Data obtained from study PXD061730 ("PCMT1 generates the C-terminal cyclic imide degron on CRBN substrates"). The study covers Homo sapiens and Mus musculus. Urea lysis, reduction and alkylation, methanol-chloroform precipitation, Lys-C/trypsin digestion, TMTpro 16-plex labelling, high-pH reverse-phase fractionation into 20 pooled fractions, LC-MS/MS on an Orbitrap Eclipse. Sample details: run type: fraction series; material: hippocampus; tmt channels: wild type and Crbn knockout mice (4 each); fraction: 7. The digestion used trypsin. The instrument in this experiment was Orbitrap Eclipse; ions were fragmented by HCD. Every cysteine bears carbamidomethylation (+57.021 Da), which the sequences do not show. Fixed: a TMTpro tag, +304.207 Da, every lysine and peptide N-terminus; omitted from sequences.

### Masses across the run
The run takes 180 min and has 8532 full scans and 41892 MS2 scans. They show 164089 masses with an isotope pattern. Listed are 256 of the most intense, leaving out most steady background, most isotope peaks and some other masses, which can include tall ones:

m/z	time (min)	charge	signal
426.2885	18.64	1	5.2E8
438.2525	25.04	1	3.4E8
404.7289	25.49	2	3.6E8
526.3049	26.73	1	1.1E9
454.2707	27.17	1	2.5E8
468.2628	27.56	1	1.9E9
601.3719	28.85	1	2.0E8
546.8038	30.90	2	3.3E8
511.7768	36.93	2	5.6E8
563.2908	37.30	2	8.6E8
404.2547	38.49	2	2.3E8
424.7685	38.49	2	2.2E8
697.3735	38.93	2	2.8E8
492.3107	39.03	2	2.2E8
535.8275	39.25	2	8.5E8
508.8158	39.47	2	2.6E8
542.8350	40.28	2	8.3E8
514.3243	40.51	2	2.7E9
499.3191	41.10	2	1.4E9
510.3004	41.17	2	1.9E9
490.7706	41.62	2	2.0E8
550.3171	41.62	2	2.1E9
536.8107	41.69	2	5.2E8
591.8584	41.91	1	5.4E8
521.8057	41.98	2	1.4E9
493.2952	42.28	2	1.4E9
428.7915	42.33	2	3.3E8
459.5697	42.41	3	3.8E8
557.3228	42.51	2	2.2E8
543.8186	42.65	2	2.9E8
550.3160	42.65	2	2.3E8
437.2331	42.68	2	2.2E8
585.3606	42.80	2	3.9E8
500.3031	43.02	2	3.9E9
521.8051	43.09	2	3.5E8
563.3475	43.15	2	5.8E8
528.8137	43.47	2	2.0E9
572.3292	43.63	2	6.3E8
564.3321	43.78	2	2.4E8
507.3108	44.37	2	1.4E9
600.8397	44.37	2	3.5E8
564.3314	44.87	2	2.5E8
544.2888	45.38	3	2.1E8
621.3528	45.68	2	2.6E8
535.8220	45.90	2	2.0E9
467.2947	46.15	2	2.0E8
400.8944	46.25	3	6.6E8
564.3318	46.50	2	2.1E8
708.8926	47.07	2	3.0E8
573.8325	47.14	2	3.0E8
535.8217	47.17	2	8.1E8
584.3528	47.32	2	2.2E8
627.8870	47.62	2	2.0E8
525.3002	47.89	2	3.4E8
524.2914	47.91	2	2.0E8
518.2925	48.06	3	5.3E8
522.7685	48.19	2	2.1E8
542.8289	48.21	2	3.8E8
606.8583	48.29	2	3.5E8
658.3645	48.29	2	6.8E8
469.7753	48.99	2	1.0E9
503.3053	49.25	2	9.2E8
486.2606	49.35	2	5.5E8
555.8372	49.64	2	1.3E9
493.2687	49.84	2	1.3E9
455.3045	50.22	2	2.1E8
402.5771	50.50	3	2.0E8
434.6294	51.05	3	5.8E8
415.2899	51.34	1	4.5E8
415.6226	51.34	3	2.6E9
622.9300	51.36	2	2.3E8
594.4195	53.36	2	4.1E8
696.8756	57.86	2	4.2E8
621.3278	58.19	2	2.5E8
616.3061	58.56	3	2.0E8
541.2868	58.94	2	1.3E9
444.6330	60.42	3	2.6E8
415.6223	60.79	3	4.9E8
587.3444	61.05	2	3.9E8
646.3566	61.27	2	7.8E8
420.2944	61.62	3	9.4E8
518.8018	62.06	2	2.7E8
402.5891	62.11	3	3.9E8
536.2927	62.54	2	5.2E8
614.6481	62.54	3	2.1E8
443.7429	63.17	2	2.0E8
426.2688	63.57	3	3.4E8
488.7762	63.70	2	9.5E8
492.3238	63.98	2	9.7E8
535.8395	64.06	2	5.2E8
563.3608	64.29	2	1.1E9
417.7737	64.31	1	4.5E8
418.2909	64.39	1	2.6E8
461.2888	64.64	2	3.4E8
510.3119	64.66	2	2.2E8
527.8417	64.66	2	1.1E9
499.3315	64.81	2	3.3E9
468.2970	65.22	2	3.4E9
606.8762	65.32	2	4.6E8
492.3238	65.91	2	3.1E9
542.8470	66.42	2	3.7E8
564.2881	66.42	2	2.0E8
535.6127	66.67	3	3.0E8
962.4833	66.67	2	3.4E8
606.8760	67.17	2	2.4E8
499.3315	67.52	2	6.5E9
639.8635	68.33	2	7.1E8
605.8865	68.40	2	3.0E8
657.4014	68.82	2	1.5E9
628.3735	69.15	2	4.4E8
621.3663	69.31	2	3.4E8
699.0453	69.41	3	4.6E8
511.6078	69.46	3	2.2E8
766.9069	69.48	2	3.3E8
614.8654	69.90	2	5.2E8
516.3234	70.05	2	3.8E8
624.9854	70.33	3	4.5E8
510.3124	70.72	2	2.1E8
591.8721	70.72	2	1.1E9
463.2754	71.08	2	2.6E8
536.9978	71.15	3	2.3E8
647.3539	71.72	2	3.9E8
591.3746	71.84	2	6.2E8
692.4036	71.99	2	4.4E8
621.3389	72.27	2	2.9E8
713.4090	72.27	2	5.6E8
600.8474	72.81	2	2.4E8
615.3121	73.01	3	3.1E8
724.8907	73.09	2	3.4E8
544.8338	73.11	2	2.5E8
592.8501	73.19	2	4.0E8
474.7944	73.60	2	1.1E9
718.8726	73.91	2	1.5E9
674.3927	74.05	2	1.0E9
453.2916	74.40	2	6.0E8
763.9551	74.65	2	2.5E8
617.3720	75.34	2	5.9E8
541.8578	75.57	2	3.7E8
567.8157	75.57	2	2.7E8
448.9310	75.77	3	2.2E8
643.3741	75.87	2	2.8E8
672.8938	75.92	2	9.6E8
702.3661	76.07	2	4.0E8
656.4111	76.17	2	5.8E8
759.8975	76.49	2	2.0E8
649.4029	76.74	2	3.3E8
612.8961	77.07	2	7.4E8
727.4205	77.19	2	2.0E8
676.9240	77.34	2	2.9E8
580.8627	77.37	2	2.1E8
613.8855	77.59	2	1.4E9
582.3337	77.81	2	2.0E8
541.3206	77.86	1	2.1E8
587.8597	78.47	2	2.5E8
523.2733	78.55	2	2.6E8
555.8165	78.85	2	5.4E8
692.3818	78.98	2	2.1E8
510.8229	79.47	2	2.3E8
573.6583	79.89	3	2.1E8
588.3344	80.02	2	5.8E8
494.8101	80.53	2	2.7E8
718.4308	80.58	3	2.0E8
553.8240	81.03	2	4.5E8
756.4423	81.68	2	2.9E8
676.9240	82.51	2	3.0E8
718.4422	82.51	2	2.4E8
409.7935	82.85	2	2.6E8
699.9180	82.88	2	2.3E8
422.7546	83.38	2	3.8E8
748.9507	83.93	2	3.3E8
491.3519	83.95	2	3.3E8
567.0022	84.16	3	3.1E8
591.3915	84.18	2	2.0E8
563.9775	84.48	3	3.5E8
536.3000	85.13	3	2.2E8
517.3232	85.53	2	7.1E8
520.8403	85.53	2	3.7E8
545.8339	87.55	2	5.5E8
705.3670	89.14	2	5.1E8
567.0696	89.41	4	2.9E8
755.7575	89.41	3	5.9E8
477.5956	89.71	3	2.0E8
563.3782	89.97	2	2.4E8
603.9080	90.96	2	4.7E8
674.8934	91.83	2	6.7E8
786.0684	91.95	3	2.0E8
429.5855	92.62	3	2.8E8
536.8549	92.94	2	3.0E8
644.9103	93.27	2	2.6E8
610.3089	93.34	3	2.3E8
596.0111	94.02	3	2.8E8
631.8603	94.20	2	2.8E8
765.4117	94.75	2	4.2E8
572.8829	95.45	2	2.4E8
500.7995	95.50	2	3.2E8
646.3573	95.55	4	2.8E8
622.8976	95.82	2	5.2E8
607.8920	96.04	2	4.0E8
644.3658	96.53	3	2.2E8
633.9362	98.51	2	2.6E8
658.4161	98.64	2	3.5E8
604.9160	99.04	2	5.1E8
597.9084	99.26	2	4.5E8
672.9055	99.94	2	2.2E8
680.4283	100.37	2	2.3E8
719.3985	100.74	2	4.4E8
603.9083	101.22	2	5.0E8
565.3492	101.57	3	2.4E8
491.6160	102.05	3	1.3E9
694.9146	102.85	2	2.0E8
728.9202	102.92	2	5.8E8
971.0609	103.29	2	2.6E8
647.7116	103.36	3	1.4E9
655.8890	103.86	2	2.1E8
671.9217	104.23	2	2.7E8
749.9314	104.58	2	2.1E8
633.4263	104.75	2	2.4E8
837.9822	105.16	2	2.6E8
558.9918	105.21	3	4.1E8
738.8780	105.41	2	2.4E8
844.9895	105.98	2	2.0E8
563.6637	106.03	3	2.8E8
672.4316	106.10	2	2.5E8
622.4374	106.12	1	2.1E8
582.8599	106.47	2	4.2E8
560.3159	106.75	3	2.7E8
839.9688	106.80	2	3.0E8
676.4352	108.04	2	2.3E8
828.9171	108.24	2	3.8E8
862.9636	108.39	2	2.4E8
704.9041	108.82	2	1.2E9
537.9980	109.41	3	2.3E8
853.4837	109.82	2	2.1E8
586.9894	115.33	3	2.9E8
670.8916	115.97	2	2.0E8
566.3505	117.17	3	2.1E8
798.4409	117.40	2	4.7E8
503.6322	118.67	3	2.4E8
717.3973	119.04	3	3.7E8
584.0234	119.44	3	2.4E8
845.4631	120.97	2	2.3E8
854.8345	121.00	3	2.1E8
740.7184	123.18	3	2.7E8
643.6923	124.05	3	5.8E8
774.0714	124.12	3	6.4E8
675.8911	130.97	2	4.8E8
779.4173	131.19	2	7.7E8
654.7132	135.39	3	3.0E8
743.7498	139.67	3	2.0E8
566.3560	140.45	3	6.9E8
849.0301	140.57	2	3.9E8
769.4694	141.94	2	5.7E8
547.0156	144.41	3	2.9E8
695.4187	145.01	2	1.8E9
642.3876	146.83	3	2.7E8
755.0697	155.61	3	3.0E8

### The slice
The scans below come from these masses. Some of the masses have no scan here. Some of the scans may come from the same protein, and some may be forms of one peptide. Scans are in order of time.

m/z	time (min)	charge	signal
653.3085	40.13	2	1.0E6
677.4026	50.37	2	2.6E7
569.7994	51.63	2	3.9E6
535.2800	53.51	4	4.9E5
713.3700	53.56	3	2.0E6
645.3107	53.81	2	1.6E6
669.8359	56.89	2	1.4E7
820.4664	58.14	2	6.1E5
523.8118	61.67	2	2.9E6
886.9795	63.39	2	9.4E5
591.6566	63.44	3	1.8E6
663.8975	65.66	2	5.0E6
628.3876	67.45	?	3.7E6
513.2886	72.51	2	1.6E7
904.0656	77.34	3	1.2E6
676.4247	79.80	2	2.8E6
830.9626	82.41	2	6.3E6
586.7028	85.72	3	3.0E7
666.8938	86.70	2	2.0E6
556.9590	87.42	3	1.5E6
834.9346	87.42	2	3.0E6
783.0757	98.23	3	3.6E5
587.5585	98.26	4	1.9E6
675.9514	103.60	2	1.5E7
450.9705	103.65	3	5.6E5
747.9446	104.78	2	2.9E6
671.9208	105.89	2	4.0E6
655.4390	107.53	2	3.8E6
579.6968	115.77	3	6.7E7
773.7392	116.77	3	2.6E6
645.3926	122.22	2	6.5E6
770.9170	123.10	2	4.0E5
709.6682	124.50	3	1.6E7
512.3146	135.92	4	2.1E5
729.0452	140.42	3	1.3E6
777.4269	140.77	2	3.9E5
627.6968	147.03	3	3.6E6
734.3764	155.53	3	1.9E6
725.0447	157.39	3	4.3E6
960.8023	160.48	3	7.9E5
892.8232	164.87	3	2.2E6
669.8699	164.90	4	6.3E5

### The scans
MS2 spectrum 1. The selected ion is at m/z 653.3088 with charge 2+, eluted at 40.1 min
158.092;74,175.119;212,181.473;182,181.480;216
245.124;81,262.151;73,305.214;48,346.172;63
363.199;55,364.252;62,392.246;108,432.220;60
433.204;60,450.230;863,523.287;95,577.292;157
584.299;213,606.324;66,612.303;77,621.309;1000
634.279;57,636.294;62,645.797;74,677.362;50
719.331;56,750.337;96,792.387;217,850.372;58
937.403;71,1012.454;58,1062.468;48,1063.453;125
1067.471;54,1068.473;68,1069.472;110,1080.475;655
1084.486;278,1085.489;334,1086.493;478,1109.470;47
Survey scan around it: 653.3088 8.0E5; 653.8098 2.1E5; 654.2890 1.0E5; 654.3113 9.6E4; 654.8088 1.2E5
Match: SMM[+15.9949]ADSTSR, probability 95%
Annotated peaks: [(621.309, "parent-CH4SO++"), (450.230, "y4"), (792.387, "b5-CH4SO"), (175.119, "y1"), (392.246, "b1"), (523.287, "b2"), (245.124, "y2-NH3"), (158.092, "y1-NH3"), (262.151, "y2"), (606.324, "b3-CH4SO"), (346.172, "y3-NH3"), (636.294, "y6"), (364.252, "a1"), (433.204, "y4-NH3"), (432.220, "y4-H2O"), (850.372, "y8-CH4SO"), (719.331, "y7-CH4SO"), (363.199, "y3"), (677.362, "b4-CH4SO"), (305.214, "tag ion")]

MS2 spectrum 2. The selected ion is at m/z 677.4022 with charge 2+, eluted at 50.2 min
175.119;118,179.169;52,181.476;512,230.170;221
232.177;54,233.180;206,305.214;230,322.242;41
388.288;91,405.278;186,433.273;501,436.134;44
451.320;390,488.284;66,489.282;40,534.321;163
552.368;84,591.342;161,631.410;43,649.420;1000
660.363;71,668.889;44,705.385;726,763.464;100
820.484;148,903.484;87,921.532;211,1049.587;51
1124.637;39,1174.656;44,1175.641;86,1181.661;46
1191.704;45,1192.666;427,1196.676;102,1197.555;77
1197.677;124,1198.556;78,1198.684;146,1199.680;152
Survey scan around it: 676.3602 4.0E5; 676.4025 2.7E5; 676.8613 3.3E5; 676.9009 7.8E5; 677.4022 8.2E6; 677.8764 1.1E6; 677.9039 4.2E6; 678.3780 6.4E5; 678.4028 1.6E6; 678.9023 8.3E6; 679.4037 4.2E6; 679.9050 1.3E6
Match: QTGNPTK, probability 99%
Annotated peaks: [(649.420, "y3"), (705.385, "b4"), (433.273, "b1"), (451.320, "y1"), (305.214, "tag ion"), (921.532, "y6"), (405.278, "a1"), (534.321, "b2"), (591.342, "b3"), (820.484, "y5"), (763.464, "y4"), (903.484, "b6"), (552.368, "y2"), (668.889, "parent-NH3++"), (631.410, "y3-H2O")]

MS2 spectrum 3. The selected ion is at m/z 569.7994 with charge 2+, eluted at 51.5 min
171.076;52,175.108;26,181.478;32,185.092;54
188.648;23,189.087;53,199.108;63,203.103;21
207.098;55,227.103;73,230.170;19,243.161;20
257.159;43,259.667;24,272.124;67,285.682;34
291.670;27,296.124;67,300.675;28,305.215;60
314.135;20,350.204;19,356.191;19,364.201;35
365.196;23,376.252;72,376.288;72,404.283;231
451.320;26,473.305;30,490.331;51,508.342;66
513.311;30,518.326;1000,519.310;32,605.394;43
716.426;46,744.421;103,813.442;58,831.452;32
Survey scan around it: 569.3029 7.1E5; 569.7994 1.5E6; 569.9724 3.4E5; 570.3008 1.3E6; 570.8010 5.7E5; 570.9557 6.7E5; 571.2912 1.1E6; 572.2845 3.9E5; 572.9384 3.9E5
Match: VNPESTTS, probability 98%
Annotated peaks: [(518.326, "b2"), (404.283, "b1"), (744.421, "b4"), (227.103, "internal PE"), (376.288, "a1"), (296.124, "internal PES-H2O"), (199.108, "internal PE-CO"), (305.215, "tag ion"), (813.442, "b5-H2O"), (207.098, "y2"), (185.092, "internal TT-H2O"), (189.087, "y2-H2O"), (490.331, "a2"), (716.426, "a4"), (831.452, "b5"), (175.108, "internal TT-CO"), (203.103, "internal TT"), (314.135, "internal PES")]

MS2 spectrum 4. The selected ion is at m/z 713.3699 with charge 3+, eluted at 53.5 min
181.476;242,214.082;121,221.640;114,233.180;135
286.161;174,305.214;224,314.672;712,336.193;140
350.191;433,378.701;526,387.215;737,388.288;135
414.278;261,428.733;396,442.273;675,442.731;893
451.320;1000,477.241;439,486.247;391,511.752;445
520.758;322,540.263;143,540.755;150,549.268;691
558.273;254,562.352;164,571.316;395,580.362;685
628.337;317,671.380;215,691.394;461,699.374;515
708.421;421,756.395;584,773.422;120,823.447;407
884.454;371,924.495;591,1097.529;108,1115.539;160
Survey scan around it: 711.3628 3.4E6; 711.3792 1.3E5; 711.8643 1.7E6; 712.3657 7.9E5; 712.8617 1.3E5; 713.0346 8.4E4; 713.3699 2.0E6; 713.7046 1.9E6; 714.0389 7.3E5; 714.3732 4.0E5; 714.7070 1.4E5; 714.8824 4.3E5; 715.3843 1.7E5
Match: HEGAGQSSGVTDQEK, probability 99%
Annotated peaks: [(451.320, "y1"), (442.731, "b6++"), (314.672, "b3++"), (549.268, "b9-H2O++"), (580.362, "y2"), (442.273, "b1"), (924.495, "y5"), (756.395, "b5"), (378.701, "b5++"), (699.374, "b4"), (691.394, "y3-NH3"), (477.241, "b7-H2O++"), (350.191, "b4++"), (708.421, "y3"), (823.447, "y4"), (571.316, "b2"), (486.247, "b7++"), (884.454, "b6"), (520.758, "b8-H2O++"), (628.337, "b3"), (414.278, "a1"), (558.273, "b9++"), (305.214, "tag ion"), (671.380, "a4"), (286.161, "b2++"), (562.352, "y2-H2O"), (1115.539, "b9"), (221.640, "b1++"), (1097.529, "b9-H2O")]

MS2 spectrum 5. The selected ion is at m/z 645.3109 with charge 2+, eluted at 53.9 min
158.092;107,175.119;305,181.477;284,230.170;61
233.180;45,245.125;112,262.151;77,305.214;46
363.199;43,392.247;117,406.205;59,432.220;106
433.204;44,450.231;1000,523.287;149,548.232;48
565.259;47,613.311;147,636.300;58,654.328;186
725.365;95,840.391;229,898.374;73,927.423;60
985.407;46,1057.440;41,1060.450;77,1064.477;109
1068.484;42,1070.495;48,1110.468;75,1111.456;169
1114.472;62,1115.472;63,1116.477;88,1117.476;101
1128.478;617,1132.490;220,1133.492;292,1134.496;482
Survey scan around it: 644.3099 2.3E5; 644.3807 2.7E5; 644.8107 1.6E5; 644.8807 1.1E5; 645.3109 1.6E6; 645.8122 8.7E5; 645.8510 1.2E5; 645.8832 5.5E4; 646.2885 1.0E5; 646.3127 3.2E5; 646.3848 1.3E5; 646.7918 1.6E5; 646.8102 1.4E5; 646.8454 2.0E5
Relative to scan 1, the neutral mass is about 16.00 Da lighter. Recurring here: that scan's b1, b2, y1, y2, y3, y4 and y6.
Match: SMMADSTSR, probability 99%
Annotated peaks: [(450.231, "y4"), (175.119, "y1"), (840.391, "b5"), (654.328, "b3"), (523.287, "b2"), (392.247, "b1"), (245.125, "y2-NH3"), (158.092, "y1-NH3"), (432.220, "y4-H2O"), (725.365, "b4"), (262.151, "y2"), (898.374, "y8"), (927.423, "b6"), (636.300, "y6"), (548.232, "y5-NH3"), (565.259, "y5"), (305.214, "tag ion"), (433.204, "y4-NH3"), (363.199, "y3")]

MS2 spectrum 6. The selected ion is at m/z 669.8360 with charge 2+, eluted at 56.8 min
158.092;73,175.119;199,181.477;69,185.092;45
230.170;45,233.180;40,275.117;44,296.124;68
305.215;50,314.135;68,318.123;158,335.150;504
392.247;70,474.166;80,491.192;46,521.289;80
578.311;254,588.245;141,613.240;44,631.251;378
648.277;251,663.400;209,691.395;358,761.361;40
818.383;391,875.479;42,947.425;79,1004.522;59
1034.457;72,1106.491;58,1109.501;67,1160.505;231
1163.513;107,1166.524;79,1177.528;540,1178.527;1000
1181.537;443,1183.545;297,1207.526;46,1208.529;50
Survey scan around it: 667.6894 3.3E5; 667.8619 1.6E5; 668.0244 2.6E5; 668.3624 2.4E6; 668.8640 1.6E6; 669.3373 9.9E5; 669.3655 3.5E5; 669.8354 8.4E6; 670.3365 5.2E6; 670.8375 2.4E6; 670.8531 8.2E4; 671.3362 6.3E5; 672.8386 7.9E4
Match: SEGLPSECR, probability 99%
Annotated peaks: [(335.150, "y2"), (818.383, "y7"), (631.251, "y5-NH3"), (691.395, "b4"), (578.311, "b3"), (648.277, "y5"), (663.400, "a4"), (175.119, "y1"), (318.123, "y2-NH3"), (521.289, "b2"), (474.166, "internal PSEC"), (947.425, "y8"), (158.092, "y1-NH3"), (392.247, "b1"), (296.124, "internal PSE-H2O"), (314.135, "internal PSE"), (1004.522, "b7"), (305.215, "tag ion"), (185.092, "internal PS"), (875.479, "b6"), (761.361, "y6")]

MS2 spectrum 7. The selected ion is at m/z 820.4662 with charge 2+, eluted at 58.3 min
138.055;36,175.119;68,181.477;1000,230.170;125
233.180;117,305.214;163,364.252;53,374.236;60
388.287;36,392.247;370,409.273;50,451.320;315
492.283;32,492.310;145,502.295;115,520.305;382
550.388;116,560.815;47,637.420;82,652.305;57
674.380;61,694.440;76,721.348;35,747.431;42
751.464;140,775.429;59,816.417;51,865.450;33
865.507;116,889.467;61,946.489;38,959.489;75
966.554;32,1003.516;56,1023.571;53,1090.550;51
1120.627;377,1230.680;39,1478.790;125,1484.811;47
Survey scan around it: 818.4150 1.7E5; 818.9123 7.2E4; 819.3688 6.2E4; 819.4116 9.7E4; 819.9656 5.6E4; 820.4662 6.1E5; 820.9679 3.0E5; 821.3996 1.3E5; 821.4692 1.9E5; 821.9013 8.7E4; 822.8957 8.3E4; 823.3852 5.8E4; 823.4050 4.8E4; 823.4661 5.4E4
Match: SQPGTNGGSVK, probability 99%
Annotated peaks: [(520.305, "b2"), (1120.627, "y9"), (392.247, "b1"), (451.320, "y1"), (305.214, "tag ion"), (492.310, "a2"), (751.464, "y5"), (865.507, "y6"), (550.388, "y2"), (502.295, "b2-H2O"), (637.420, "y3"), (694.440, "y4"), (674.380, "b4"), (889.467, "b6"), (775.429, "b5"), (1003.516, "b8"), (1023.571, "y8"), (364.252, "a1"), (1090.550, "b9"), (560.815, "y9++"), (747.431, "a5"), (1230.680, "y10-H2O"), (946.489, "b7"), (966.554, "y7")]

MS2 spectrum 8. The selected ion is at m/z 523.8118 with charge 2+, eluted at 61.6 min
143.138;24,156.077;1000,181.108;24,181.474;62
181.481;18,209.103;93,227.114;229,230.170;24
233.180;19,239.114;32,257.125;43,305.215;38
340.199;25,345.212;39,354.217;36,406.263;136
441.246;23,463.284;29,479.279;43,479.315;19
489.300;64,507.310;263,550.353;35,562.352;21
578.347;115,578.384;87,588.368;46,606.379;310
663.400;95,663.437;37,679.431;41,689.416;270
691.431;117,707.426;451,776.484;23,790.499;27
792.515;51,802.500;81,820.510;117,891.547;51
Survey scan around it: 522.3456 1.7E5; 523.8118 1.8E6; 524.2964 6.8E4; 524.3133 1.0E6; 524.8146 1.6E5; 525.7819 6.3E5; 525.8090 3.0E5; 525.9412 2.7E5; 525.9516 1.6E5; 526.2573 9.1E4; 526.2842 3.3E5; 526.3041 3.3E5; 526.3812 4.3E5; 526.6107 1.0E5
Match: TTVTLAH, probability 99%
Annotated peaks: [(156.077, "y1"), (707.426, "b4"), (606.379, "b3"), (689.416, "b4-H2O"), (507.310, "b2"), (227.114, "y2"), (406.263, "b1"), (820.510, "b5"), (209.103, "y2-H2O"), (578.384, "a3"), (802.500, "b5-H2O"), (489.300, "b2-H2O"), (792.515, "a5"), (891.547, "b6"), (588.368, "b3-H2O"), (679.431, "a4"), (305.215, "tag ion"), (340.199, "y3"), (441.246, "y4"), (479.315, "a2")]

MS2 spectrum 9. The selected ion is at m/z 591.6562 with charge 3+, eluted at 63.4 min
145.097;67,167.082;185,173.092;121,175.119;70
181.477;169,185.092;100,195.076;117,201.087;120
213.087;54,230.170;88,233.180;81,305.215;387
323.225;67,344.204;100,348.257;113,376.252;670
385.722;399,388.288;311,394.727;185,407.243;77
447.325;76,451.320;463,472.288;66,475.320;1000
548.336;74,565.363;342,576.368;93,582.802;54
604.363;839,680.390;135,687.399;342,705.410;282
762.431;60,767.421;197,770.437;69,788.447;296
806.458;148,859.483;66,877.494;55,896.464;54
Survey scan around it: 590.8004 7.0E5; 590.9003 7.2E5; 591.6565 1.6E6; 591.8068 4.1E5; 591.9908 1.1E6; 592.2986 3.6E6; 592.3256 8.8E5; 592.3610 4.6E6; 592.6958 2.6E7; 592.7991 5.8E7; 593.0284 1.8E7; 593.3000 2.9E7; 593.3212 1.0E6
Match: AVETTAQ[+0.9840]SDNK, probability 99%
Annotated peaks: [(475.320, "b2"), (604.363, "b3"), (376.252, "b1"), (451.320, "y1"), (305.215, "tag ion"), (687.399, "b4-H2O"), (565.363, "y2"), (788.447, "b5-H2O"), (705.410, "b4"), (767.421, "y4"), (806.458, "b5"), (680.390, "y3"), (173.092, "internal TA"), (201.087, "internal AQ[+0.9840]"), (348.257, "a1"), (576.368, "a3"), (447.325, "a2"), (548.336, "y2-NH3"), (145.097, "internal TA-CO"), (859.483, "b6-H2O"), (877.494, "b6"), (896.464, "y5")]

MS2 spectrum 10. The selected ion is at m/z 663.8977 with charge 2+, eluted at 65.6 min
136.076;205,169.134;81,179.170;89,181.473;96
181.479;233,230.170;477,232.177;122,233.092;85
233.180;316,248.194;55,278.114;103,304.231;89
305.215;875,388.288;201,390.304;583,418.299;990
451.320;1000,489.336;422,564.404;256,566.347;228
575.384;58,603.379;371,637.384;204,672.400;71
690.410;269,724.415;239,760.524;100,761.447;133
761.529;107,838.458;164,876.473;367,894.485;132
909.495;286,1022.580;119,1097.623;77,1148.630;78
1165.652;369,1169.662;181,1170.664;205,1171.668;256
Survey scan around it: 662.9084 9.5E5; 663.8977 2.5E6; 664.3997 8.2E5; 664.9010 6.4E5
Match: LANSADK, probability 99%
Annotated peaks: [(451.320, "y1"), (418.299, "b1"), (305.215, "tag ion"), (390.304, "a1"), (489.336, "b2"), (603.379, "b3"), (876.473, "b6"), (909.495, "y6"), (690.410, "b4"), (724.415, "y4"), (566.347, "y2"), (637.384, "y3"), (838.458, "y5"), (761.447, "b5"), (672.400, "b4-H2O"), (575.384, "a3")]

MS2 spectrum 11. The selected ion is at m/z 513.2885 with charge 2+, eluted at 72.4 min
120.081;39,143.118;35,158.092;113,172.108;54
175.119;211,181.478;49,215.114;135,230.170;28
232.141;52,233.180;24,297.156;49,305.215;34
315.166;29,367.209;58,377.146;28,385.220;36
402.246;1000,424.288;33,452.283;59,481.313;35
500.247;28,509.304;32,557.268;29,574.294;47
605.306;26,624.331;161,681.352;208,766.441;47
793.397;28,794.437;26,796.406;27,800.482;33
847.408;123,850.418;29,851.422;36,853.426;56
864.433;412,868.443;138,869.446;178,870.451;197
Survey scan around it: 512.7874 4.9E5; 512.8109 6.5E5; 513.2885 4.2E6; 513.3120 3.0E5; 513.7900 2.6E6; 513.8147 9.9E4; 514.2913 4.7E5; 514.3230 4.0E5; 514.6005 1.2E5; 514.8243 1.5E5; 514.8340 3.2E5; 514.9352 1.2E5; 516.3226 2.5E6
Match: FGDGIGR, probability 99%
Annotated peaks: [(402.246, "y4"), (175.119, "y1"), (681.352, "b4"), (624.331, "b3"), (215.114, "y2-NH3"), (158.092, "y1-NH3"), (452.283, "b1"), (232.141, "y2"), (766.441, "a5"), (574.294, "y6"), (120.081, "Imm-F"), (385.220, "y4-NH3"), (481.313, "a2"), (305.215, "tag ion"), (424.288, "a1"), (509.304, "b2"), (557.268, "y6-NH3"), (500.247, "y5-NH3"), (794.437, "b5")]

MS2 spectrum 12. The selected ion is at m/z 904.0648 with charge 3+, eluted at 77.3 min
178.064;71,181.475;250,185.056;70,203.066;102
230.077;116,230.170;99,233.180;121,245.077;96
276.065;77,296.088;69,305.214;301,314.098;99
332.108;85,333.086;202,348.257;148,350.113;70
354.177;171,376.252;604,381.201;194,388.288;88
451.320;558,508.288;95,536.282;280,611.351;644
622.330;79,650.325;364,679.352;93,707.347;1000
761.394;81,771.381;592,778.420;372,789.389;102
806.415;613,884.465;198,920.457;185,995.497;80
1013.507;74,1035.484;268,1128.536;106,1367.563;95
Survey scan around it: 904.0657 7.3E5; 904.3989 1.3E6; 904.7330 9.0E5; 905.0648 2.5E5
Match: ACNGVNDCGDQSDELCCK, probability 99%
Annotated peaks: [(707.347, "b4"), (611.351, "y2"), (806.415, "b5"), (376.252, "b1"), (771.381, "y3"), (451.320, "y1"), (778.420, "a5"), (650.325, "b3"), (305.214, "tag ion"), (536.282, "b2"), (1035.484, "b7"), (333.086, "internal DCG"), (884.465, "y4"), (920.457, "b6"), (348.257, "a1"), (230.077, "internal ND"), (1128.536, "y6"), (203.066, "internal SD"), (789.389, "b5-NH3"), (314.098, "internal SDE-H2O"), (245.077, "internal DE"), (508.288, "a2"), (1367.563, "b10"), (679.352, "a4"), (332.108, "internal SDE"), (995.497, "y5-H2O"), (622.330, "a3"), (276.065, "internal DC"), (1013.507, "y5"), (185.056, "internal SD-H2O")]

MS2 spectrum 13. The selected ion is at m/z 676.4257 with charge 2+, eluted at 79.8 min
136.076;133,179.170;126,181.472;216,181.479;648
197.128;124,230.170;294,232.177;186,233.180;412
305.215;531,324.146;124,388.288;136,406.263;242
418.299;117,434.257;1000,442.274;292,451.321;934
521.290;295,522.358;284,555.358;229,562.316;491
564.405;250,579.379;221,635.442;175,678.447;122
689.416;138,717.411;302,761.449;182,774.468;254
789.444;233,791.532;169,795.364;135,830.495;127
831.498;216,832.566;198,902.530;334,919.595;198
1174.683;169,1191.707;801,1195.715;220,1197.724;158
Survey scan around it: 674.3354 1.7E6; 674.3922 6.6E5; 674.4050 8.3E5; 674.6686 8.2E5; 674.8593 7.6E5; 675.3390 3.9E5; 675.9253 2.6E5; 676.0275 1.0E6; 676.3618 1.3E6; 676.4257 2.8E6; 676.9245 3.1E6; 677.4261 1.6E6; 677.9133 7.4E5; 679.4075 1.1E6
Match: ESPVIAK, probability 98%
Annotated peaks: [(434.257, "b1"), (451.321, "y1"), (305.215, "tag ion"), (717.411, "b4"), (521.290, "b2"), (522.358, "y2"), (406.263, "a1"), (635.442, "y3"), (689.416, "a4"), (830.495, "b5")]

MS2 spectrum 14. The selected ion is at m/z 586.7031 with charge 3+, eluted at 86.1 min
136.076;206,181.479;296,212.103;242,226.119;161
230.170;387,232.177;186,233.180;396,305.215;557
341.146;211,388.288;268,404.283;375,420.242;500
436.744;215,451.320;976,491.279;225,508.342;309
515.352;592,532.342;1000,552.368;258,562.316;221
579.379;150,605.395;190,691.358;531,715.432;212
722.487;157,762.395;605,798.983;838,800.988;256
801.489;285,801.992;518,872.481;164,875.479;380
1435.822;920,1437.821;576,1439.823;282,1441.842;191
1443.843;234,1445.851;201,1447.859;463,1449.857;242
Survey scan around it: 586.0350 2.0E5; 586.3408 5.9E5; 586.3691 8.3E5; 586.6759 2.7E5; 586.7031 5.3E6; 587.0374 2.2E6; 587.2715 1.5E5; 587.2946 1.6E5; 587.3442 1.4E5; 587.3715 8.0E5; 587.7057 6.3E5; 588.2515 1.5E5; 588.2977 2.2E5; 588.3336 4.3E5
Match: DAAEAIKK, probability 99%
Annotated peaks: [(451.320, "y1"), (762.395, "b5"), (305.215, "tag ion"), (691.358, "b4"), (420.242, "b1"), (875.479, "b6"), (491.279, "b2"), (562.316, "b3")]

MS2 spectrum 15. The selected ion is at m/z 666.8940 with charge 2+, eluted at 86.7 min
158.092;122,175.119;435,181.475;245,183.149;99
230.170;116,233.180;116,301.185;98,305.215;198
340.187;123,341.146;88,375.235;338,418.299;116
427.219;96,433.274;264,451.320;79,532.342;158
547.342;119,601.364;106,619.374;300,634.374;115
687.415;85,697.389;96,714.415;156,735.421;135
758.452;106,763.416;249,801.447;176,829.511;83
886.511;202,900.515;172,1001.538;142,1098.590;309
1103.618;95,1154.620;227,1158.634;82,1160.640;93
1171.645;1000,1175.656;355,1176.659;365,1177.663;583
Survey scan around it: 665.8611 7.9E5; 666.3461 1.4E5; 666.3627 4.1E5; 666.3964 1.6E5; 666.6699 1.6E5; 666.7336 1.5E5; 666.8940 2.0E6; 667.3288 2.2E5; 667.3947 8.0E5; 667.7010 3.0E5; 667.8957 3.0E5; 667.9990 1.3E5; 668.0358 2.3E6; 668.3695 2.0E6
Match: QVSPIESLR, probability 99%
Annotated peaks: [(175.119, "y1"), (375.235, "y3"), (619.374, "b3"), (433.274, "b1"), (305.215, "tag ion"), (801.447, "y7"), (900.515, "y8"), (532.342, "b2"), (714.415, "y6"), (340.187, "internal PIE"), (158.092, "y1-NH3"), (601.364, "b3-H2O"), (697.389, "y6-NH3"), (427.219, "internal SPIE"), (829.511, "b5")]
Another precursor seems to contribute: LESEHPDQAQAILSR (3+), giving b2 547.342, b3 634.374, y6 687.415, y7 758.452, b4 763.416, y8 886.511, y9 1001.538, y10 1098.590

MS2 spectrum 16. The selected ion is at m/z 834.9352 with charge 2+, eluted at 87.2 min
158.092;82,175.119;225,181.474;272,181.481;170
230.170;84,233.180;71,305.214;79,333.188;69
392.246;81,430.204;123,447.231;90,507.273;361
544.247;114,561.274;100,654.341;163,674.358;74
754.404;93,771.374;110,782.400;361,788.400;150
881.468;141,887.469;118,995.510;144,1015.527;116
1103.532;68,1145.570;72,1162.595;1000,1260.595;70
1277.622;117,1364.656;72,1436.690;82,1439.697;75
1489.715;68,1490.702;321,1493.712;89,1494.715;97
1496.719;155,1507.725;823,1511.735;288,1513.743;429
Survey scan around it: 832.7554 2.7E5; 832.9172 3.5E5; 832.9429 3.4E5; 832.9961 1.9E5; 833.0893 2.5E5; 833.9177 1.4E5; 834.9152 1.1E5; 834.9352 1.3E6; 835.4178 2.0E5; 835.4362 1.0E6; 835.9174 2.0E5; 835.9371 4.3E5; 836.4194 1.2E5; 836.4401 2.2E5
Match: SDFQVNLNNASR, probability 99%
Annotated peaks: [(1162.595, "y10"), (782.400, "b4"), (507.273, "b2"), (175.119, "y1"), (654.341, "b3"), (788.400, "y7"), (995.510, "b6"), (881.468, "b5"), (430.204, "y4-NH3"), (887.469, "y8"), (1277.622, "y11"), (1015.527, "y9"), (544.247, "y5-NH3"), (771.374, "y7-NH3"), (561.274, "y5"), (754.404, "a4"), (447.231, "y4"), (158.092, "y1-NH3"), (392.246, "b1"), (305.214, "tag ion"), (674.358, "y6"), (1145.570, "y10-NH3"), (1260.595, "y11-NH3"), (333.188, "y3")]

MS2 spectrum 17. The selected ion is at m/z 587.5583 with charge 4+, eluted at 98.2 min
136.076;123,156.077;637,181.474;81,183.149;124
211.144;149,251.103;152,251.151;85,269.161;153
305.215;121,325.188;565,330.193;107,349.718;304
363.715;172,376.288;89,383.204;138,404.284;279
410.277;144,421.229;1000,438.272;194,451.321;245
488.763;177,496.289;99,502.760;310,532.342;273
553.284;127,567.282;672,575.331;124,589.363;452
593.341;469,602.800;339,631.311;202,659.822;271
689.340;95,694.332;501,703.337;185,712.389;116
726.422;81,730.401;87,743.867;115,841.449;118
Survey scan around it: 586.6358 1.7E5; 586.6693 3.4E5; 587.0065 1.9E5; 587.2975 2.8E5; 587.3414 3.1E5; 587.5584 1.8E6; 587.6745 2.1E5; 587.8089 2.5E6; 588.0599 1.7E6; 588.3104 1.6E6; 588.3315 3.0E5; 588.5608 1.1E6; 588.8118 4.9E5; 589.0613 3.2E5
Match: VQGHDYEAGGSVIHPLNLH, probability 99%
Annotated peaks: [(421.229, "b5++"), (567.282, "b7++"), (156.077, "y1"), (325.188, "internal PLN"), (694.332, "b11-H2O++"), (593.341, "y5"), (589.363, "b3"), (602.800, "b8++"), (502.760, "b6++"), (404.284, "b1"), (532.342, "b2"), (659.822, "b10++"), (631.311, "b9++"), (438.272, "internal PLNL"), (703.337, "b11++"), (363.715, "b4++"), (269.161, "y2"), (211.144, "internal PL"), (383.204, "y3"), (183.149, "internal PL-CO"), (136.076, "Imm-Y"), (305.215, "tag ion"), (841.449, "b5"), (743.867, "b12-H2O++"), (496.289, "y4"), (376.288, "a1"), (730.401, "y6"), (251.151, "y2-H2O"), (726.422, "b4")]

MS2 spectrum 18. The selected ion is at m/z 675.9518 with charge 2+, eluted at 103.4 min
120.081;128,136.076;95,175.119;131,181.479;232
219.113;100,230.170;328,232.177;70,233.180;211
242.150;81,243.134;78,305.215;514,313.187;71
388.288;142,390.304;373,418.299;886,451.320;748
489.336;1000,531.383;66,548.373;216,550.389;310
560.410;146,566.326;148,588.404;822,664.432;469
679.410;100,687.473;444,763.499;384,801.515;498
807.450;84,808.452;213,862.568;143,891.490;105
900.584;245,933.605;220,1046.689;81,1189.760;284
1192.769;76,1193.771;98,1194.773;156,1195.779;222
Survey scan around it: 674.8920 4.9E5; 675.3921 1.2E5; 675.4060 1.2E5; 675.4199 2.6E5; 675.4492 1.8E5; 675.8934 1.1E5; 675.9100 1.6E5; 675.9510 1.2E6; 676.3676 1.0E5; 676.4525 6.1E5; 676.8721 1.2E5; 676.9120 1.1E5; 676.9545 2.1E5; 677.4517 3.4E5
Match: LAVVNVK, probability 99%
Annotated peaks: [(489.336, "b2"), (418.299, "b1"), (588.404, "b3"), (451.320, "y1"), (305.215, "tag ion"), (801.515, "b5"), (664.432, "y3"), (687.473, "b4"), (763.499, "y4"), (390.304, "a1"), (550.389, "y2"), (900.584, "b6"), (933.605, "y6"), (560.410, "a3"), (862.568, "y5"), (313.187, "internal VVN")]

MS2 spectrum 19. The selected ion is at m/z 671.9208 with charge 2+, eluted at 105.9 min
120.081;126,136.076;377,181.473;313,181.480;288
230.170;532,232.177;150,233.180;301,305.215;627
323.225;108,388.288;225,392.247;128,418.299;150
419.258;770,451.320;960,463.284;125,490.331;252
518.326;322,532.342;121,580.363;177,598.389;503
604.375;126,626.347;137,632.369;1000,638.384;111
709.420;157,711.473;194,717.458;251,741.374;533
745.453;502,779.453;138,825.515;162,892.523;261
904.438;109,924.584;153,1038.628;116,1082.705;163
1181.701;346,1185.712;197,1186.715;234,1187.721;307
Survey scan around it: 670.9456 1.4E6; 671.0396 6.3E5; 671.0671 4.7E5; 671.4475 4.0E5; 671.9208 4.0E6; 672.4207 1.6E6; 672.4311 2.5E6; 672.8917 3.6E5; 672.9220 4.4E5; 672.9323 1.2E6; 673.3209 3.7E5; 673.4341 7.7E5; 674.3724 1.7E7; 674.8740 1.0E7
Match: INVGGFK, probability 45%; or LNVGGFK, probability 45%
Annotated peaks (best match): [(451.320, "y1"), (305.215, "tag ion"), (598.389, "y2"), (745.453, "b5"), (892.523, "b6"), (717.458, "a5"), (418.299, "b1"), (120.081, "Imm-F"), (532.342, "b2"), (638.384, "y3-NH3")]

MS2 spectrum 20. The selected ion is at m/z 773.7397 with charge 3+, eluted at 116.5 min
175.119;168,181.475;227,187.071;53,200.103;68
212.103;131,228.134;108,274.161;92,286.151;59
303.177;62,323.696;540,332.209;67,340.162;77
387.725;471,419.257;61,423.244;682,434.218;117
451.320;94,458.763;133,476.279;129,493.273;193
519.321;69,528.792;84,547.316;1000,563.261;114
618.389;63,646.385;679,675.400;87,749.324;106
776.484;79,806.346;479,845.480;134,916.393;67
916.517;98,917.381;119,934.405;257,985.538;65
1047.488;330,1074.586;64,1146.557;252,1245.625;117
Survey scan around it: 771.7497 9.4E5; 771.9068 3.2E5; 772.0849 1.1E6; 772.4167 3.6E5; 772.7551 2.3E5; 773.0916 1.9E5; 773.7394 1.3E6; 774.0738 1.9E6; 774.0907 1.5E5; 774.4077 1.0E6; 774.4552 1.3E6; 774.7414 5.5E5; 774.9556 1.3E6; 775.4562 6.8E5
Match: NGAVQAASAVVLQGGEEMQR, probability 99%
Annotated peaks: [(547.316, "b3"), (646.385, "b4"), (806.346, "y7"), (1047.488, "y9"), (934.405, "y8"), (1146.557, "y10"), (175.119, "y1"), (845.480, "b6"), (476.279, "b2"), (917.381, "y8-NH3"), (434.218, "y3"), (1245.625, "y11"), (563.261, "y4"), (228.134, "internal VQ"), (749.324, "y6"), (916.517, "b7"), (519.321, "a3"), (200.103, "internal QA"), (916.393, "y8-H2O"), (985.538, "b8-H2O"), (1074.586, "b9"), (618.389, "a4"), (303.177, "y2"), (419.257, "b1"), (286.151, "y2-NH3"), (187.071, "internal GE")]

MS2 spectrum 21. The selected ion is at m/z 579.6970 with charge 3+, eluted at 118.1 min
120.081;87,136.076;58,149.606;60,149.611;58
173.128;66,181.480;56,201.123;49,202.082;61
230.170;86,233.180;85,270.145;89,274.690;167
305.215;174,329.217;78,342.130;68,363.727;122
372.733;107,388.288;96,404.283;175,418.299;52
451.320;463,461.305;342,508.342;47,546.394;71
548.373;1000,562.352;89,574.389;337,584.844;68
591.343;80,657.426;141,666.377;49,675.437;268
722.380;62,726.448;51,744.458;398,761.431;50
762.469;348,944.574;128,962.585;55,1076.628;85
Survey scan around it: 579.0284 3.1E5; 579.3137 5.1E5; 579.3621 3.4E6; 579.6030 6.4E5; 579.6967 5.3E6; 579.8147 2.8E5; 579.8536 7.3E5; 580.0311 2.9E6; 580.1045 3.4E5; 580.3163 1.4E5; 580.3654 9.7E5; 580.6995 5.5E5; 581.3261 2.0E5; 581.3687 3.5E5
Match: VGLTSISNLPK, probability 99%
Annotated peaks: [(548.373, "y2"), (451.320, "y1"), (744.458, "b5-H2O"), (762.469, "b5"), (461.305, "b2"), (574.389, "b3"), (675.437, "b4"), (404.283, "b1"), (305.215, "tag ion"), (274.690, "y2++"), (657.426, "b4-H2O"), (944.574, "b7-H2O"), (1076.628, "b8"), (546.394, "a3"), (173.128, "internal SI-CO"), (202.082, "internal SN"), (962.585, "b7"), (201.123, "internal SI")]

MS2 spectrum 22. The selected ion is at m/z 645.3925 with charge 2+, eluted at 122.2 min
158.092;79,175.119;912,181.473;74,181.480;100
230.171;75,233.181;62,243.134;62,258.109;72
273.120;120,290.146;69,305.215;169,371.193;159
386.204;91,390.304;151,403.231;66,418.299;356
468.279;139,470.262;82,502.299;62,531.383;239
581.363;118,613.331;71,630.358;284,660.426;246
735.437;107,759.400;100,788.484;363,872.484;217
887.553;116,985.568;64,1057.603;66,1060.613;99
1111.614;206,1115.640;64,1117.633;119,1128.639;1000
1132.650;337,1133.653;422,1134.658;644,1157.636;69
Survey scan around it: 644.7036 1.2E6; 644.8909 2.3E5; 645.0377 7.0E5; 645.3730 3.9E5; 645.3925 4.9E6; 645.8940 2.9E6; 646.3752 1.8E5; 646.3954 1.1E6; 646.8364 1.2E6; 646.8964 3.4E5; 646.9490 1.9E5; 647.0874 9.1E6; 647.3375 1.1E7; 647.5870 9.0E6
Match: IIEQVLDR, probability 99%
Annotated peaks: [(175.119, "y1"), (788.484, "b4"), (418.299, "b1"), (630.358, "y5"), (660.426, "b3"), (531.383, "b2"), (872.484, "y7"), (305.215, "tag ion"), (371.193, "internal IEQ"), (390.304, "a1"), (273.120, "y2-NH3"), (887.553, "b5"), (759.400, "y6"), (386.204, "y3-NH3"), (470.262, "internal IEQV"), (158.092, "y1-NH3"), (258.109, "internal EQ"), (613.331, "y5-NH3"), (290.146, "y2"), (403.231, "y3"), (243.134, "internal IE"), (502.299, "y4")]

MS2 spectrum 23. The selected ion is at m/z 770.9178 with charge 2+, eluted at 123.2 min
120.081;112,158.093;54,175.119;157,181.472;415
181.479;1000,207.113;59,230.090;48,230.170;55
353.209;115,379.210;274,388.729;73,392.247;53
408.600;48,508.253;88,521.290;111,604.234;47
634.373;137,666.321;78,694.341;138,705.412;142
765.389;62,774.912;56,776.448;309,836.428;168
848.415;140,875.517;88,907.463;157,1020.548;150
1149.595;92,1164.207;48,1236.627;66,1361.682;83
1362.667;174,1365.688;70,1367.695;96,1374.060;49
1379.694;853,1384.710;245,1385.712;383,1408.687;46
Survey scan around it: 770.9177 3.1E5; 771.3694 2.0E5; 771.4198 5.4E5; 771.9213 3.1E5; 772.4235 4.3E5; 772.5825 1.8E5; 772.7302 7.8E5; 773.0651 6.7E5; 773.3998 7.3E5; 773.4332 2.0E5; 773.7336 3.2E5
Match: SELAAVASEFGR, probability 99%
Annotated peaks: [(776.448, "b5"), (379.210, "y3"), (836.428, "y8"), (175.119, "y1"), (907.463, "y9"), (1020.548, "y10"), (705.412, "b4"), (634.373, "b3"), (120.081, "Imm-F"), (521.290, "b2"), (1149.595, "y11"), (875.517, "b6"), (508.253, "y4"), (666.321, "y6"), (765.389, "y7"), (158.093, "y1-NH3"), (392.247, "b1")]

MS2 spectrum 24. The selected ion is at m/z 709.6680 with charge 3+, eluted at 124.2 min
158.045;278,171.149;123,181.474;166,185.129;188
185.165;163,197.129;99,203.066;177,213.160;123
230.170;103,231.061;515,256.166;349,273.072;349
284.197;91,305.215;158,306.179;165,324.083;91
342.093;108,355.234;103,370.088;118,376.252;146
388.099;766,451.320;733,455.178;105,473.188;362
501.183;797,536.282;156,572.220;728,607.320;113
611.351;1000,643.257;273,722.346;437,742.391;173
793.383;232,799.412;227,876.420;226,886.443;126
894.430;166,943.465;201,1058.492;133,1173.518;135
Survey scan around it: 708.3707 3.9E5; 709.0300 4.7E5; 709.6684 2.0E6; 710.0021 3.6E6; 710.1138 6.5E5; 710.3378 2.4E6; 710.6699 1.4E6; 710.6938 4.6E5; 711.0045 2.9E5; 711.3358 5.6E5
Match: not identified

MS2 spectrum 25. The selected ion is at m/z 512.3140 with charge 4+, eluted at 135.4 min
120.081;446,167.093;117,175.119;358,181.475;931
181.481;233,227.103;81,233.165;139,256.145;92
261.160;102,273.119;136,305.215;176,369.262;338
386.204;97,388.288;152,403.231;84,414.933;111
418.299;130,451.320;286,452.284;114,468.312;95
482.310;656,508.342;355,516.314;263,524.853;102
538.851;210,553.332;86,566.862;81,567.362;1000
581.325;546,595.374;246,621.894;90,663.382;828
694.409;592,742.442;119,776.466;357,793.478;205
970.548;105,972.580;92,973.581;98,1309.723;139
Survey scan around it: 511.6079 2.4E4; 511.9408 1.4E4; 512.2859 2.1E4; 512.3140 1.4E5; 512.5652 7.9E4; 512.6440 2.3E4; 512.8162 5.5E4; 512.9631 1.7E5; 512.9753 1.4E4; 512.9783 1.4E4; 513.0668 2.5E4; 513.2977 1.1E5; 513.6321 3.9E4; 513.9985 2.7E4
Match: KPEIGHIFLLDR, probability 99%
Annotated peaks: [(567.362, "b5++"), (663.382, "y5"), (482.310, "b3++"), (120.081, "Imm-F"), (175.119, "y1"), (776.466, "y6"), (369.262, "b1++"), (516.314, "y4"), (538.851, "b4++"), (305.215, "tag ion"), (233.165, "internal IF-CO"), (1309.723, "y11"), (273.119, "y2-NH3"), (970.548, "y8"), (261.160, "internal IF"), (386.204, "y3-NH3"), (403.231, "y3"), (227.103, "internal PE")]

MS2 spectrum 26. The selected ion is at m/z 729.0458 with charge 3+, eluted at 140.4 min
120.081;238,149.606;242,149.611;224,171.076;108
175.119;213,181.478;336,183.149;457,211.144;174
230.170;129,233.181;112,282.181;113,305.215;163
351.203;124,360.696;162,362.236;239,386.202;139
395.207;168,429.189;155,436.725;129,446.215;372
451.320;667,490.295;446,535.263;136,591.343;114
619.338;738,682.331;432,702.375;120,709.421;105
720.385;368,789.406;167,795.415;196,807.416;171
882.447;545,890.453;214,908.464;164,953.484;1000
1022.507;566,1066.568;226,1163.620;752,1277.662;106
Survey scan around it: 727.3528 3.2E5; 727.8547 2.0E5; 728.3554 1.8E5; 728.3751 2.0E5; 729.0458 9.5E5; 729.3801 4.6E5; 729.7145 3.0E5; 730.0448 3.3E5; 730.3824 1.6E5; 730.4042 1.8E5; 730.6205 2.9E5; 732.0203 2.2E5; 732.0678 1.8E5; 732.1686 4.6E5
Match: GQETSTNPIASIFAW[+15.9949]SR, probability 70%
Annotated peaks: [(953.484, "y8"), (1163.620, "y10"), (619.338, "b3"), (1022.507, "b7"), (882.447, "y7"), (183.149, "internal PI-CO"), (490.295, "b2"), (682.331, "y5"), (446.215, "y3-H2O"), (720.385, "b4"), (362.236, "b1"), (120.081, "Imm-F"), (1066.568, "y9"), (890.453, "b6-H2O"), (175.119, "y1"), (795.415, "y6"), (211.144, "internal PI"), (807.416, "b5"), (789.406, "b5-H2O"), (908.464, "b6"), (305.215, "tag ion"), (535.263, "y4"), (702.375, "b4-H2O"), (591.343, "a3"), (282.181, "internal PIA"), (1277.662, "y11")]

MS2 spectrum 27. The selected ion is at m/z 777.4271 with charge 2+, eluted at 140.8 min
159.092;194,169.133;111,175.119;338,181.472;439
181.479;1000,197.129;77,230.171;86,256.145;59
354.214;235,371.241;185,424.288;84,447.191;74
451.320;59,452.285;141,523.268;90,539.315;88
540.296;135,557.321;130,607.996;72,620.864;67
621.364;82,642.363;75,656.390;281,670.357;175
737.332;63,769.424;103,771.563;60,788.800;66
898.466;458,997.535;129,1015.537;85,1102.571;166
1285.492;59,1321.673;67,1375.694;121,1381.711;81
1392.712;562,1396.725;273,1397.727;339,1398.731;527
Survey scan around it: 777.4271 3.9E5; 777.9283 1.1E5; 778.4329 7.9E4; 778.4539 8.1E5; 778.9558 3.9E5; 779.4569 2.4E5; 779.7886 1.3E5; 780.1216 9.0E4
Match: FSMVQ[+0.9840]VWPVR, probability 99%
Annotated peaks: [(898.466, "b5"), (175.119, "y1"), (656.390, "y5"), (354.214, "y3-NH3"), (159.092, "Imm-W"), (371.241, "y3"), (670.357, "b3"), (1102.571, "y9"), (452.285, "b1"), (540.296, "y4-NH3"), (557.321, "y4"), (997.535, "b6"), (169.133, "internal PV-CO"), (769.424, "b4"), (539.315, "b2"), (1015.537, "y8"), (424.288, "a1"), (197.129, "internal PV"), (642.363, "a3"), (447.191, "internal SMVQ[+0.9840]")]

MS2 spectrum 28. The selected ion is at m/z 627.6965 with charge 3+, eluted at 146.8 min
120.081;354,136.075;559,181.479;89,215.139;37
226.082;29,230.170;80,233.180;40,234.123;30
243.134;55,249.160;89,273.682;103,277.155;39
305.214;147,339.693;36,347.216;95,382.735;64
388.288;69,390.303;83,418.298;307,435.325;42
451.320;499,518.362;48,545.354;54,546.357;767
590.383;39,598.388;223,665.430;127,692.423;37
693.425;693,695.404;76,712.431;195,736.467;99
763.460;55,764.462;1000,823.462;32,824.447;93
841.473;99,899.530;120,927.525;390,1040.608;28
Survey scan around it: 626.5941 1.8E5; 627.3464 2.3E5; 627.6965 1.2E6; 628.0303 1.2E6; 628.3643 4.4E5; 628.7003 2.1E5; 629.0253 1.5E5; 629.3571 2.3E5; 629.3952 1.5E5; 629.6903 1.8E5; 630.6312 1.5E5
Match: LQFAYLENFK, probability 99%
Annotated peaks: [(764.462, "b4"), (546.357, "b2"), (693.425, "b3"), (136.075, "Imm-Y"), (451.320, "y1"), (927.525, "b5"), (120.081, "Imm-F"), (418.298, "b1"), (598.388, "y2"), (712.431, "y3"), (305.214, "tag ion"), (665.430, "a3"), (899.530, "a5"), (736.467, "a4"), (841.473, "y4"), (824.447, "y4-NH3"), (249.160, "internal YL-CO"), (390.303, "a1"), (695.404, "y3-NH3"), (243.134, "internal LE"), (518.362, "a2"), (277.155, "internal YL"), (215.139, "internal LE-CO"), (823.462, "y4-H2O"), (1040.608, "b6")]

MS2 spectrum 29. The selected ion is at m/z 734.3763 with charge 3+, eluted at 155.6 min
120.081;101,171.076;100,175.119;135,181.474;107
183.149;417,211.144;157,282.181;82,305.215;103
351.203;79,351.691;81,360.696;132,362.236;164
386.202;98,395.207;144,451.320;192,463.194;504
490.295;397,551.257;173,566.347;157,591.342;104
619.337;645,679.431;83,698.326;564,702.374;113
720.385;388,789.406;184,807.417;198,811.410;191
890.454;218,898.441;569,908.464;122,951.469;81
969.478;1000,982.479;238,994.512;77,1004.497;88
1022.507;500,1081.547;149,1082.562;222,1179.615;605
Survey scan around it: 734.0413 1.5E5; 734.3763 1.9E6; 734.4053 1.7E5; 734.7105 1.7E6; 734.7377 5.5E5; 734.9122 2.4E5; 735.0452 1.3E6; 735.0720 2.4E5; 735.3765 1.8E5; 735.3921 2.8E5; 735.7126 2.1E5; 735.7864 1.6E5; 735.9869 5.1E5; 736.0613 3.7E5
Match: GQETSTNPIASIFAW[+31.9898]SR, probability 85%
Annotated peaks: [(969.478, "y8"), (619.337, "b3"), (1179.615, "y10"), (898.441, "y7"), (698.326, "y5"), (463.194, "y3-NH3"), (1022.507, "b7"), (183.149, "internal PI-CO"), (490.295, "b2"), (720.385, "b4"), (1082.562, "y9"), (890.454, "b6-H2O"), (807.417, "b5"), (811.410, "y6"), (789.406, "b5-H2O"), (551.257, "y4"), (362.236, "b1"), (211.144, "internal PI"), (175.119, "y1"), (908.464, "b6"), (702.374, "b4-H2O"), (591.342, "a3"), (305.215, "tag ion"), (120.081, "Imm-F"), (1004.497, "b7-H2O"), (282.181, "internal PIA"), (951.469, "y8-H2O"), (994.512, "a7")]

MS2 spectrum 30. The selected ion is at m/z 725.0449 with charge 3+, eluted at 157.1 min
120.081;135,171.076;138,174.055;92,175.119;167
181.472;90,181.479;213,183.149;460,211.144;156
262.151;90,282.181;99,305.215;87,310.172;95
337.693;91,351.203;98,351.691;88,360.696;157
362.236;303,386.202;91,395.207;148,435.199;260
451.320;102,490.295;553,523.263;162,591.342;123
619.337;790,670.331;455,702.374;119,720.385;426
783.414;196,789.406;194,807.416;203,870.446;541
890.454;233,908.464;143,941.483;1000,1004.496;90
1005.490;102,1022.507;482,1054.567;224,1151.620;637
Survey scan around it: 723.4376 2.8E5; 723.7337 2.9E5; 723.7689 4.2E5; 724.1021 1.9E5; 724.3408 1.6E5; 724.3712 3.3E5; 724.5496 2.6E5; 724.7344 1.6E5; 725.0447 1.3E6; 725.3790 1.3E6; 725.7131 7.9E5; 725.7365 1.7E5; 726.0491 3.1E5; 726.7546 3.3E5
Relative to scan 29, this peptide measures about 27.99 Da lighter. The peaks in common include scan 29's b1, b2, b3, b4, b5, b6, b7 and y1. Moved by the same mass: that scan's y4 to 523.263, y5 to 670.331, y6 to 783.414, y7 to 870.446, y8 to 941.483.
Match: GQETSTNPIASIFAW[+3.9949]SR, probability 90%
Annotated peaks: [(941.483, "y8"), (619.337, "b3"), (1151.620, "y10"), (490.295, "b2"), (870.446, "y7"), (1022.507, "b7"), (183.149, "internal PI-CO"), (670.331, "y5"), (720.385, "b4"), (362.236, "b1"), (435.199, "y3-NH3"), (890.454, "b6-H2O"), (1054.567, "y9"), (807.416, "b5"), (783.414, "y6"), (789.406, "b5-H2O"), (175.119, "y1"), (523.263, "y4"), (211.144, "internal PI"), (908.464, "b6"), (120.081, "Imm-F"), (591.342, "a3"), (702.374, "b4-H2O"), (1005.490, "b7-H2O 13C"), (282.181, "internal PIA"), (262.151, "y2"), (1004.496, "b7-H2O"), (305.215, "tag ion")]

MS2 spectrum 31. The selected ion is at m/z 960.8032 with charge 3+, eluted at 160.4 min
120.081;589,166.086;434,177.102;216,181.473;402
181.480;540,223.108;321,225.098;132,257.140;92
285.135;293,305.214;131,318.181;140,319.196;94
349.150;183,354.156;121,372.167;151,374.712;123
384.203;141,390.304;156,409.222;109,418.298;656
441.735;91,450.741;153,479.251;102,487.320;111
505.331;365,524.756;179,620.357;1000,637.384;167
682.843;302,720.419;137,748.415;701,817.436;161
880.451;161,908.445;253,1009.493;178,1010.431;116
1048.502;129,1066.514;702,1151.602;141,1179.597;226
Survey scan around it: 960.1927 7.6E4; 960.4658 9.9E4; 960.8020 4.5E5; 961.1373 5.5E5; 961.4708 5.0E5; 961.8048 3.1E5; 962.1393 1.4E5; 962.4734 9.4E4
Match: LSDQCTGLQGFLVFHSFGGGTGSGF, probability 90%
Annotated peaks: [(620.357, "b3"), (1066.514, "b7"), (748.415, "b4"), (418.298, "b1"), (120.081, "Imm-F"), (166.086, "y1"), (505.331, "b2"), (223.108, "y2"), (285.135, "internal FH"), (908.445, "b5"), (1179.597, "b8"), (349.150, "y4-H2O"), (1009.493, "b6"), (880.451, "a5"), (390.304, "a1"), (372.167, "internal FHS"), (384.203, "internal VFH"), (1151.602, "a8"), (318.181, "internal GFL"), (720.419, "a4"), (225.098, "internal HS"), (305.214, "tag ion"), (1048.502, "b7-H2O"), (354.156, "internal FHS-H2O"), (1010.431, "y11"), (487.320, "b2-H2O"), (257.140, "internal FH-CO")]

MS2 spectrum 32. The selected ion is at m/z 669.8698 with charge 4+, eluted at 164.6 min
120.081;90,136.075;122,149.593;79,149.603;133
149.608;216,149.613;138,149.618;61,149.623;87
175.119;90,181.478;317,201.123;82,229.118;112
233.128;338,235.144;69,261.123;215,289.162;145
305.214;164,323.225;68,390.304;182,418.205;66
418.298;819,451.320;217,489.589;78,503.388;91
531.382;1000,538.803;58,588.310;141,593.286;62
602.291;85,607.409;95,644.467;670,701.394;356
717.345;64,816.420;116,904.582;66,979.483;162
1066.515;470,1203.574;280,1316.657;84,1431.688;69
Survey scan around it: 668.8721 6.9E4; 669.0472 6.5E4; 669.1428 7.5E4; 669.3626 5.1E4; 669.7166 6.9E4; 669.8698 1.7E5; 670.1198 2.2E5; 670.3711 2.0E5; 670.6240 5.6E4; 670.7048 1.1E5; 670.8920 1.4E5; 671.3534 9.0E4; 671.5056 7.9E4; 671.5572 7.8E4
Match: LILPYVELDLHSYDLGIENR, probability 99%
Annotated peaks: [(531.382, "b2"), (418.298, "b1"), (644.467, "b3"), (1066.515, "y9"), (701.394, "y6"), (233.128, "internal PY-CO"), (1203.574, "y10"), (261.123, "internal PY"), (390.304, "a1"), (305.214, "tag ion"), (979.483, "y8"), (289.162, "y2"), (588.310, "y5"), (136.075, "Imm-Y"), (816.420, "y7"), (229.118, "internal VE"), (503.388, "a2"), (175.119, "y1"), (602.291, "y10++"), (1316.657, "y11"), (201.123, "internal VE-CO"), (1431.688, "y12"), (904.582, "b5"), (418.205, "y3"), (717.345, "internal PYVELD"), (593.286, "y10-H2O++")]

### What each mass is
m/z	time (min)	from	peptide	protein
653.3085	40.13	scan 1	SMM[+15.9949]ADSTSR	Atp6v1a
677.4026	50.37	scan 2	QTGNPTK	Pcyox1
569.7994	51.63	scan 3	VNPESTTS	Exoc8
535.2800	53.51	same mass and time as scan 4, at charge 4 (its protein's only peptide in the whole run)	HEGAGQSSGVTDQEK	Cnot10 (rests on one peptide)
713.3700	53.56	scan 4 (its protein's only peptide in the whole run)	HEGAGQSSGVTDQEK	Cnot10 (rests on one peptide)
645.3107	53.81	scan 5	SMMADSTSR	Atp6v1a
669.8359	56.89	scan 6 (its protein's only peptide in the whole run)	SEGLPSECR	Hopx (rests on one peptide)
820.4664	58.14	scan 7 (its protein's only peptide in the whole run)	SQPGTNGGSVK	Nr3c1 (rests on one peptide)
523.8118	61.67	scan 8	TTVTLAH	Fam98b
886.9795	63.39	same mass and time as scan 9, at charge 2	AVETTAQ[+0.9840]SDNK	Atp6v1a
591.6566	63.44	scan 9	AVETTAQ[+0.9840]SDNK	Atp6v1a
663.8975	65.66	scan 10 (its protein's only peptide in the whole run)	LANSADK	Tmcc1 (rests on one peptide)
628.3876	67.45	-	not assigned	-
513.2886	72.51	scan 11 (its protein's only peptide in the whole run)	FGDGIGR	Grm2 (rests on one peptide)
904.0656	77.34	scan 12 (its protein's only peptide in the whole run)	ACNGVNDCGDQSDELCCK	Cfi (rests on one peptide)
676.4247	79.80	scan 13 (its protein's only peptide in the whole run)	ESPVIAK	Kcnc1 (or a close relative) (rests on one peptide)
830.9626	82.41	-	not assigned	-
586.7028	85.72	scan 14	DAAEAIKK	Idh1
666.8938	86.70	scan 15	QVSPIESLR	Vps33b
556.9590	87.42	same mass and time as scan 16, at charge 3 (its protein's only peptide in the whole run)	SDFQVNLNNASR	Ctnnd1 (rests on one peptide)
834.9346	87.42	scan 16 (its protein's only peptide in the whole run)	SDFQVNLNNASR	Ctnnd1 (rests on one peptide)
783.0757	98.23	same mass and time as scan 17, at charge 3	VQGHDYEAGGSVIHPLNLH	Pcyox1
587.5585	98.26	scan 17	VQGHDYEAGGSVIHPLNLH	Pcyox1
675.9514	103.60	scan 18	LAVVNVK	Exoc8
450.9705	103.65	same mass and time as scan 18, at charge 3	LAVVNVK	Exoc8
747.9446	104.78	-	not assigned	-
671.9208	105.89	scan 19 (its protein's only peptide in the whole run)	INVGGFK (I or L uncertain)	Kcns2 (or a close relative) (rests on one peptide)
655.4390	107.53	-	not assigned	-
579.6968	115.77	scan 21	VGLTSISNLPK	Anp32a
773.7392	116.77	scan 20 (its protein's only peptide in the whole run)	NGAVQAASAVVLQGGEEMQR	Pepd (rests on one peptide)
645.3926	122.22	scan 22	IIEQVLDR	Vps33b
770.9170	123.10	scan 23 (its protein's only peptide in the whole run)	SELAAVASEFGR	Trim41 (rests on one peptide)
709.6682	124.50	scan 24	not assigned	-
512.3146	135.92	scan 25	KPEIGHIFLLDR	Vps33b
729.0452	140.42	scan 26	GQETSTNPIASIFAW[+15.9949]SR (uncertain)	Idh1, if the peptide is right
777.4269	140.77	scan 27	FSMVQ[+0.9840]VWPVR	Atp6v1a
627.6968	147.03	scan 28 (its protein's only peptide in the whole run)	LQFAYLENFK	Cntn3 (or a close relative) (rests on one peptide)
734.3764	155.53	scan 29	GQETSTNPIASIFAW[+31.9898]SR	Idh1
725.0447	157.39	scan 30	GQETSTNPIASIFAW[+3.9949]SR	Idh1
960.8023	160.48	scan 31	LSDQCTGLQGFLVFHSFGGGTGSGF	Tuba4a
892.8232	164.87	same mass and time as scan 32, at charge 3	LILPYVELDLHSYDLGIENR	Idh1
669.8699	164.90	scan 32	LILPYVELDLHSYDLGIENR	Idh1

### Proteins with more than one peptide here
- Scans 1, 5, 9 and 27: 3 peptides of V-type proton ATPase catalytic subunit A (Atp6v1a, P50516). These scans cover residues 203-212, 345-353 and 554-564 of its 617 residues.
- Scans 2 and 17: 2 peptides of Prenylcysteine oxidase 1 (Pcyox1, Q9CQF9). These scans cover residues 80-98 and 285-291 of its 505 residues.
- Scans 3 and 18: 2 peptides of Exocyst complex component 8 (Exoc8, Q6PGF7). These scans cover residues 227-233 and 707-714 of its 716 residues.
- Scans 14, 29, 30 and 32: 3 peptides of Isocitrate dehydrogenase [NADP] cytoplasmic (Idh1, O88844). These scans cover residues 30-49, 59-66 and 322-338 of its 414 residues. Scan 26 may belong here too.
- Scans 15, 22 and 25: 3 peptides of Vacuolar protein sorting-associated protein 33B (Vps33b, P59016). These scans cover residues 222-233, 390-398 and 524-531 of its 617 residues.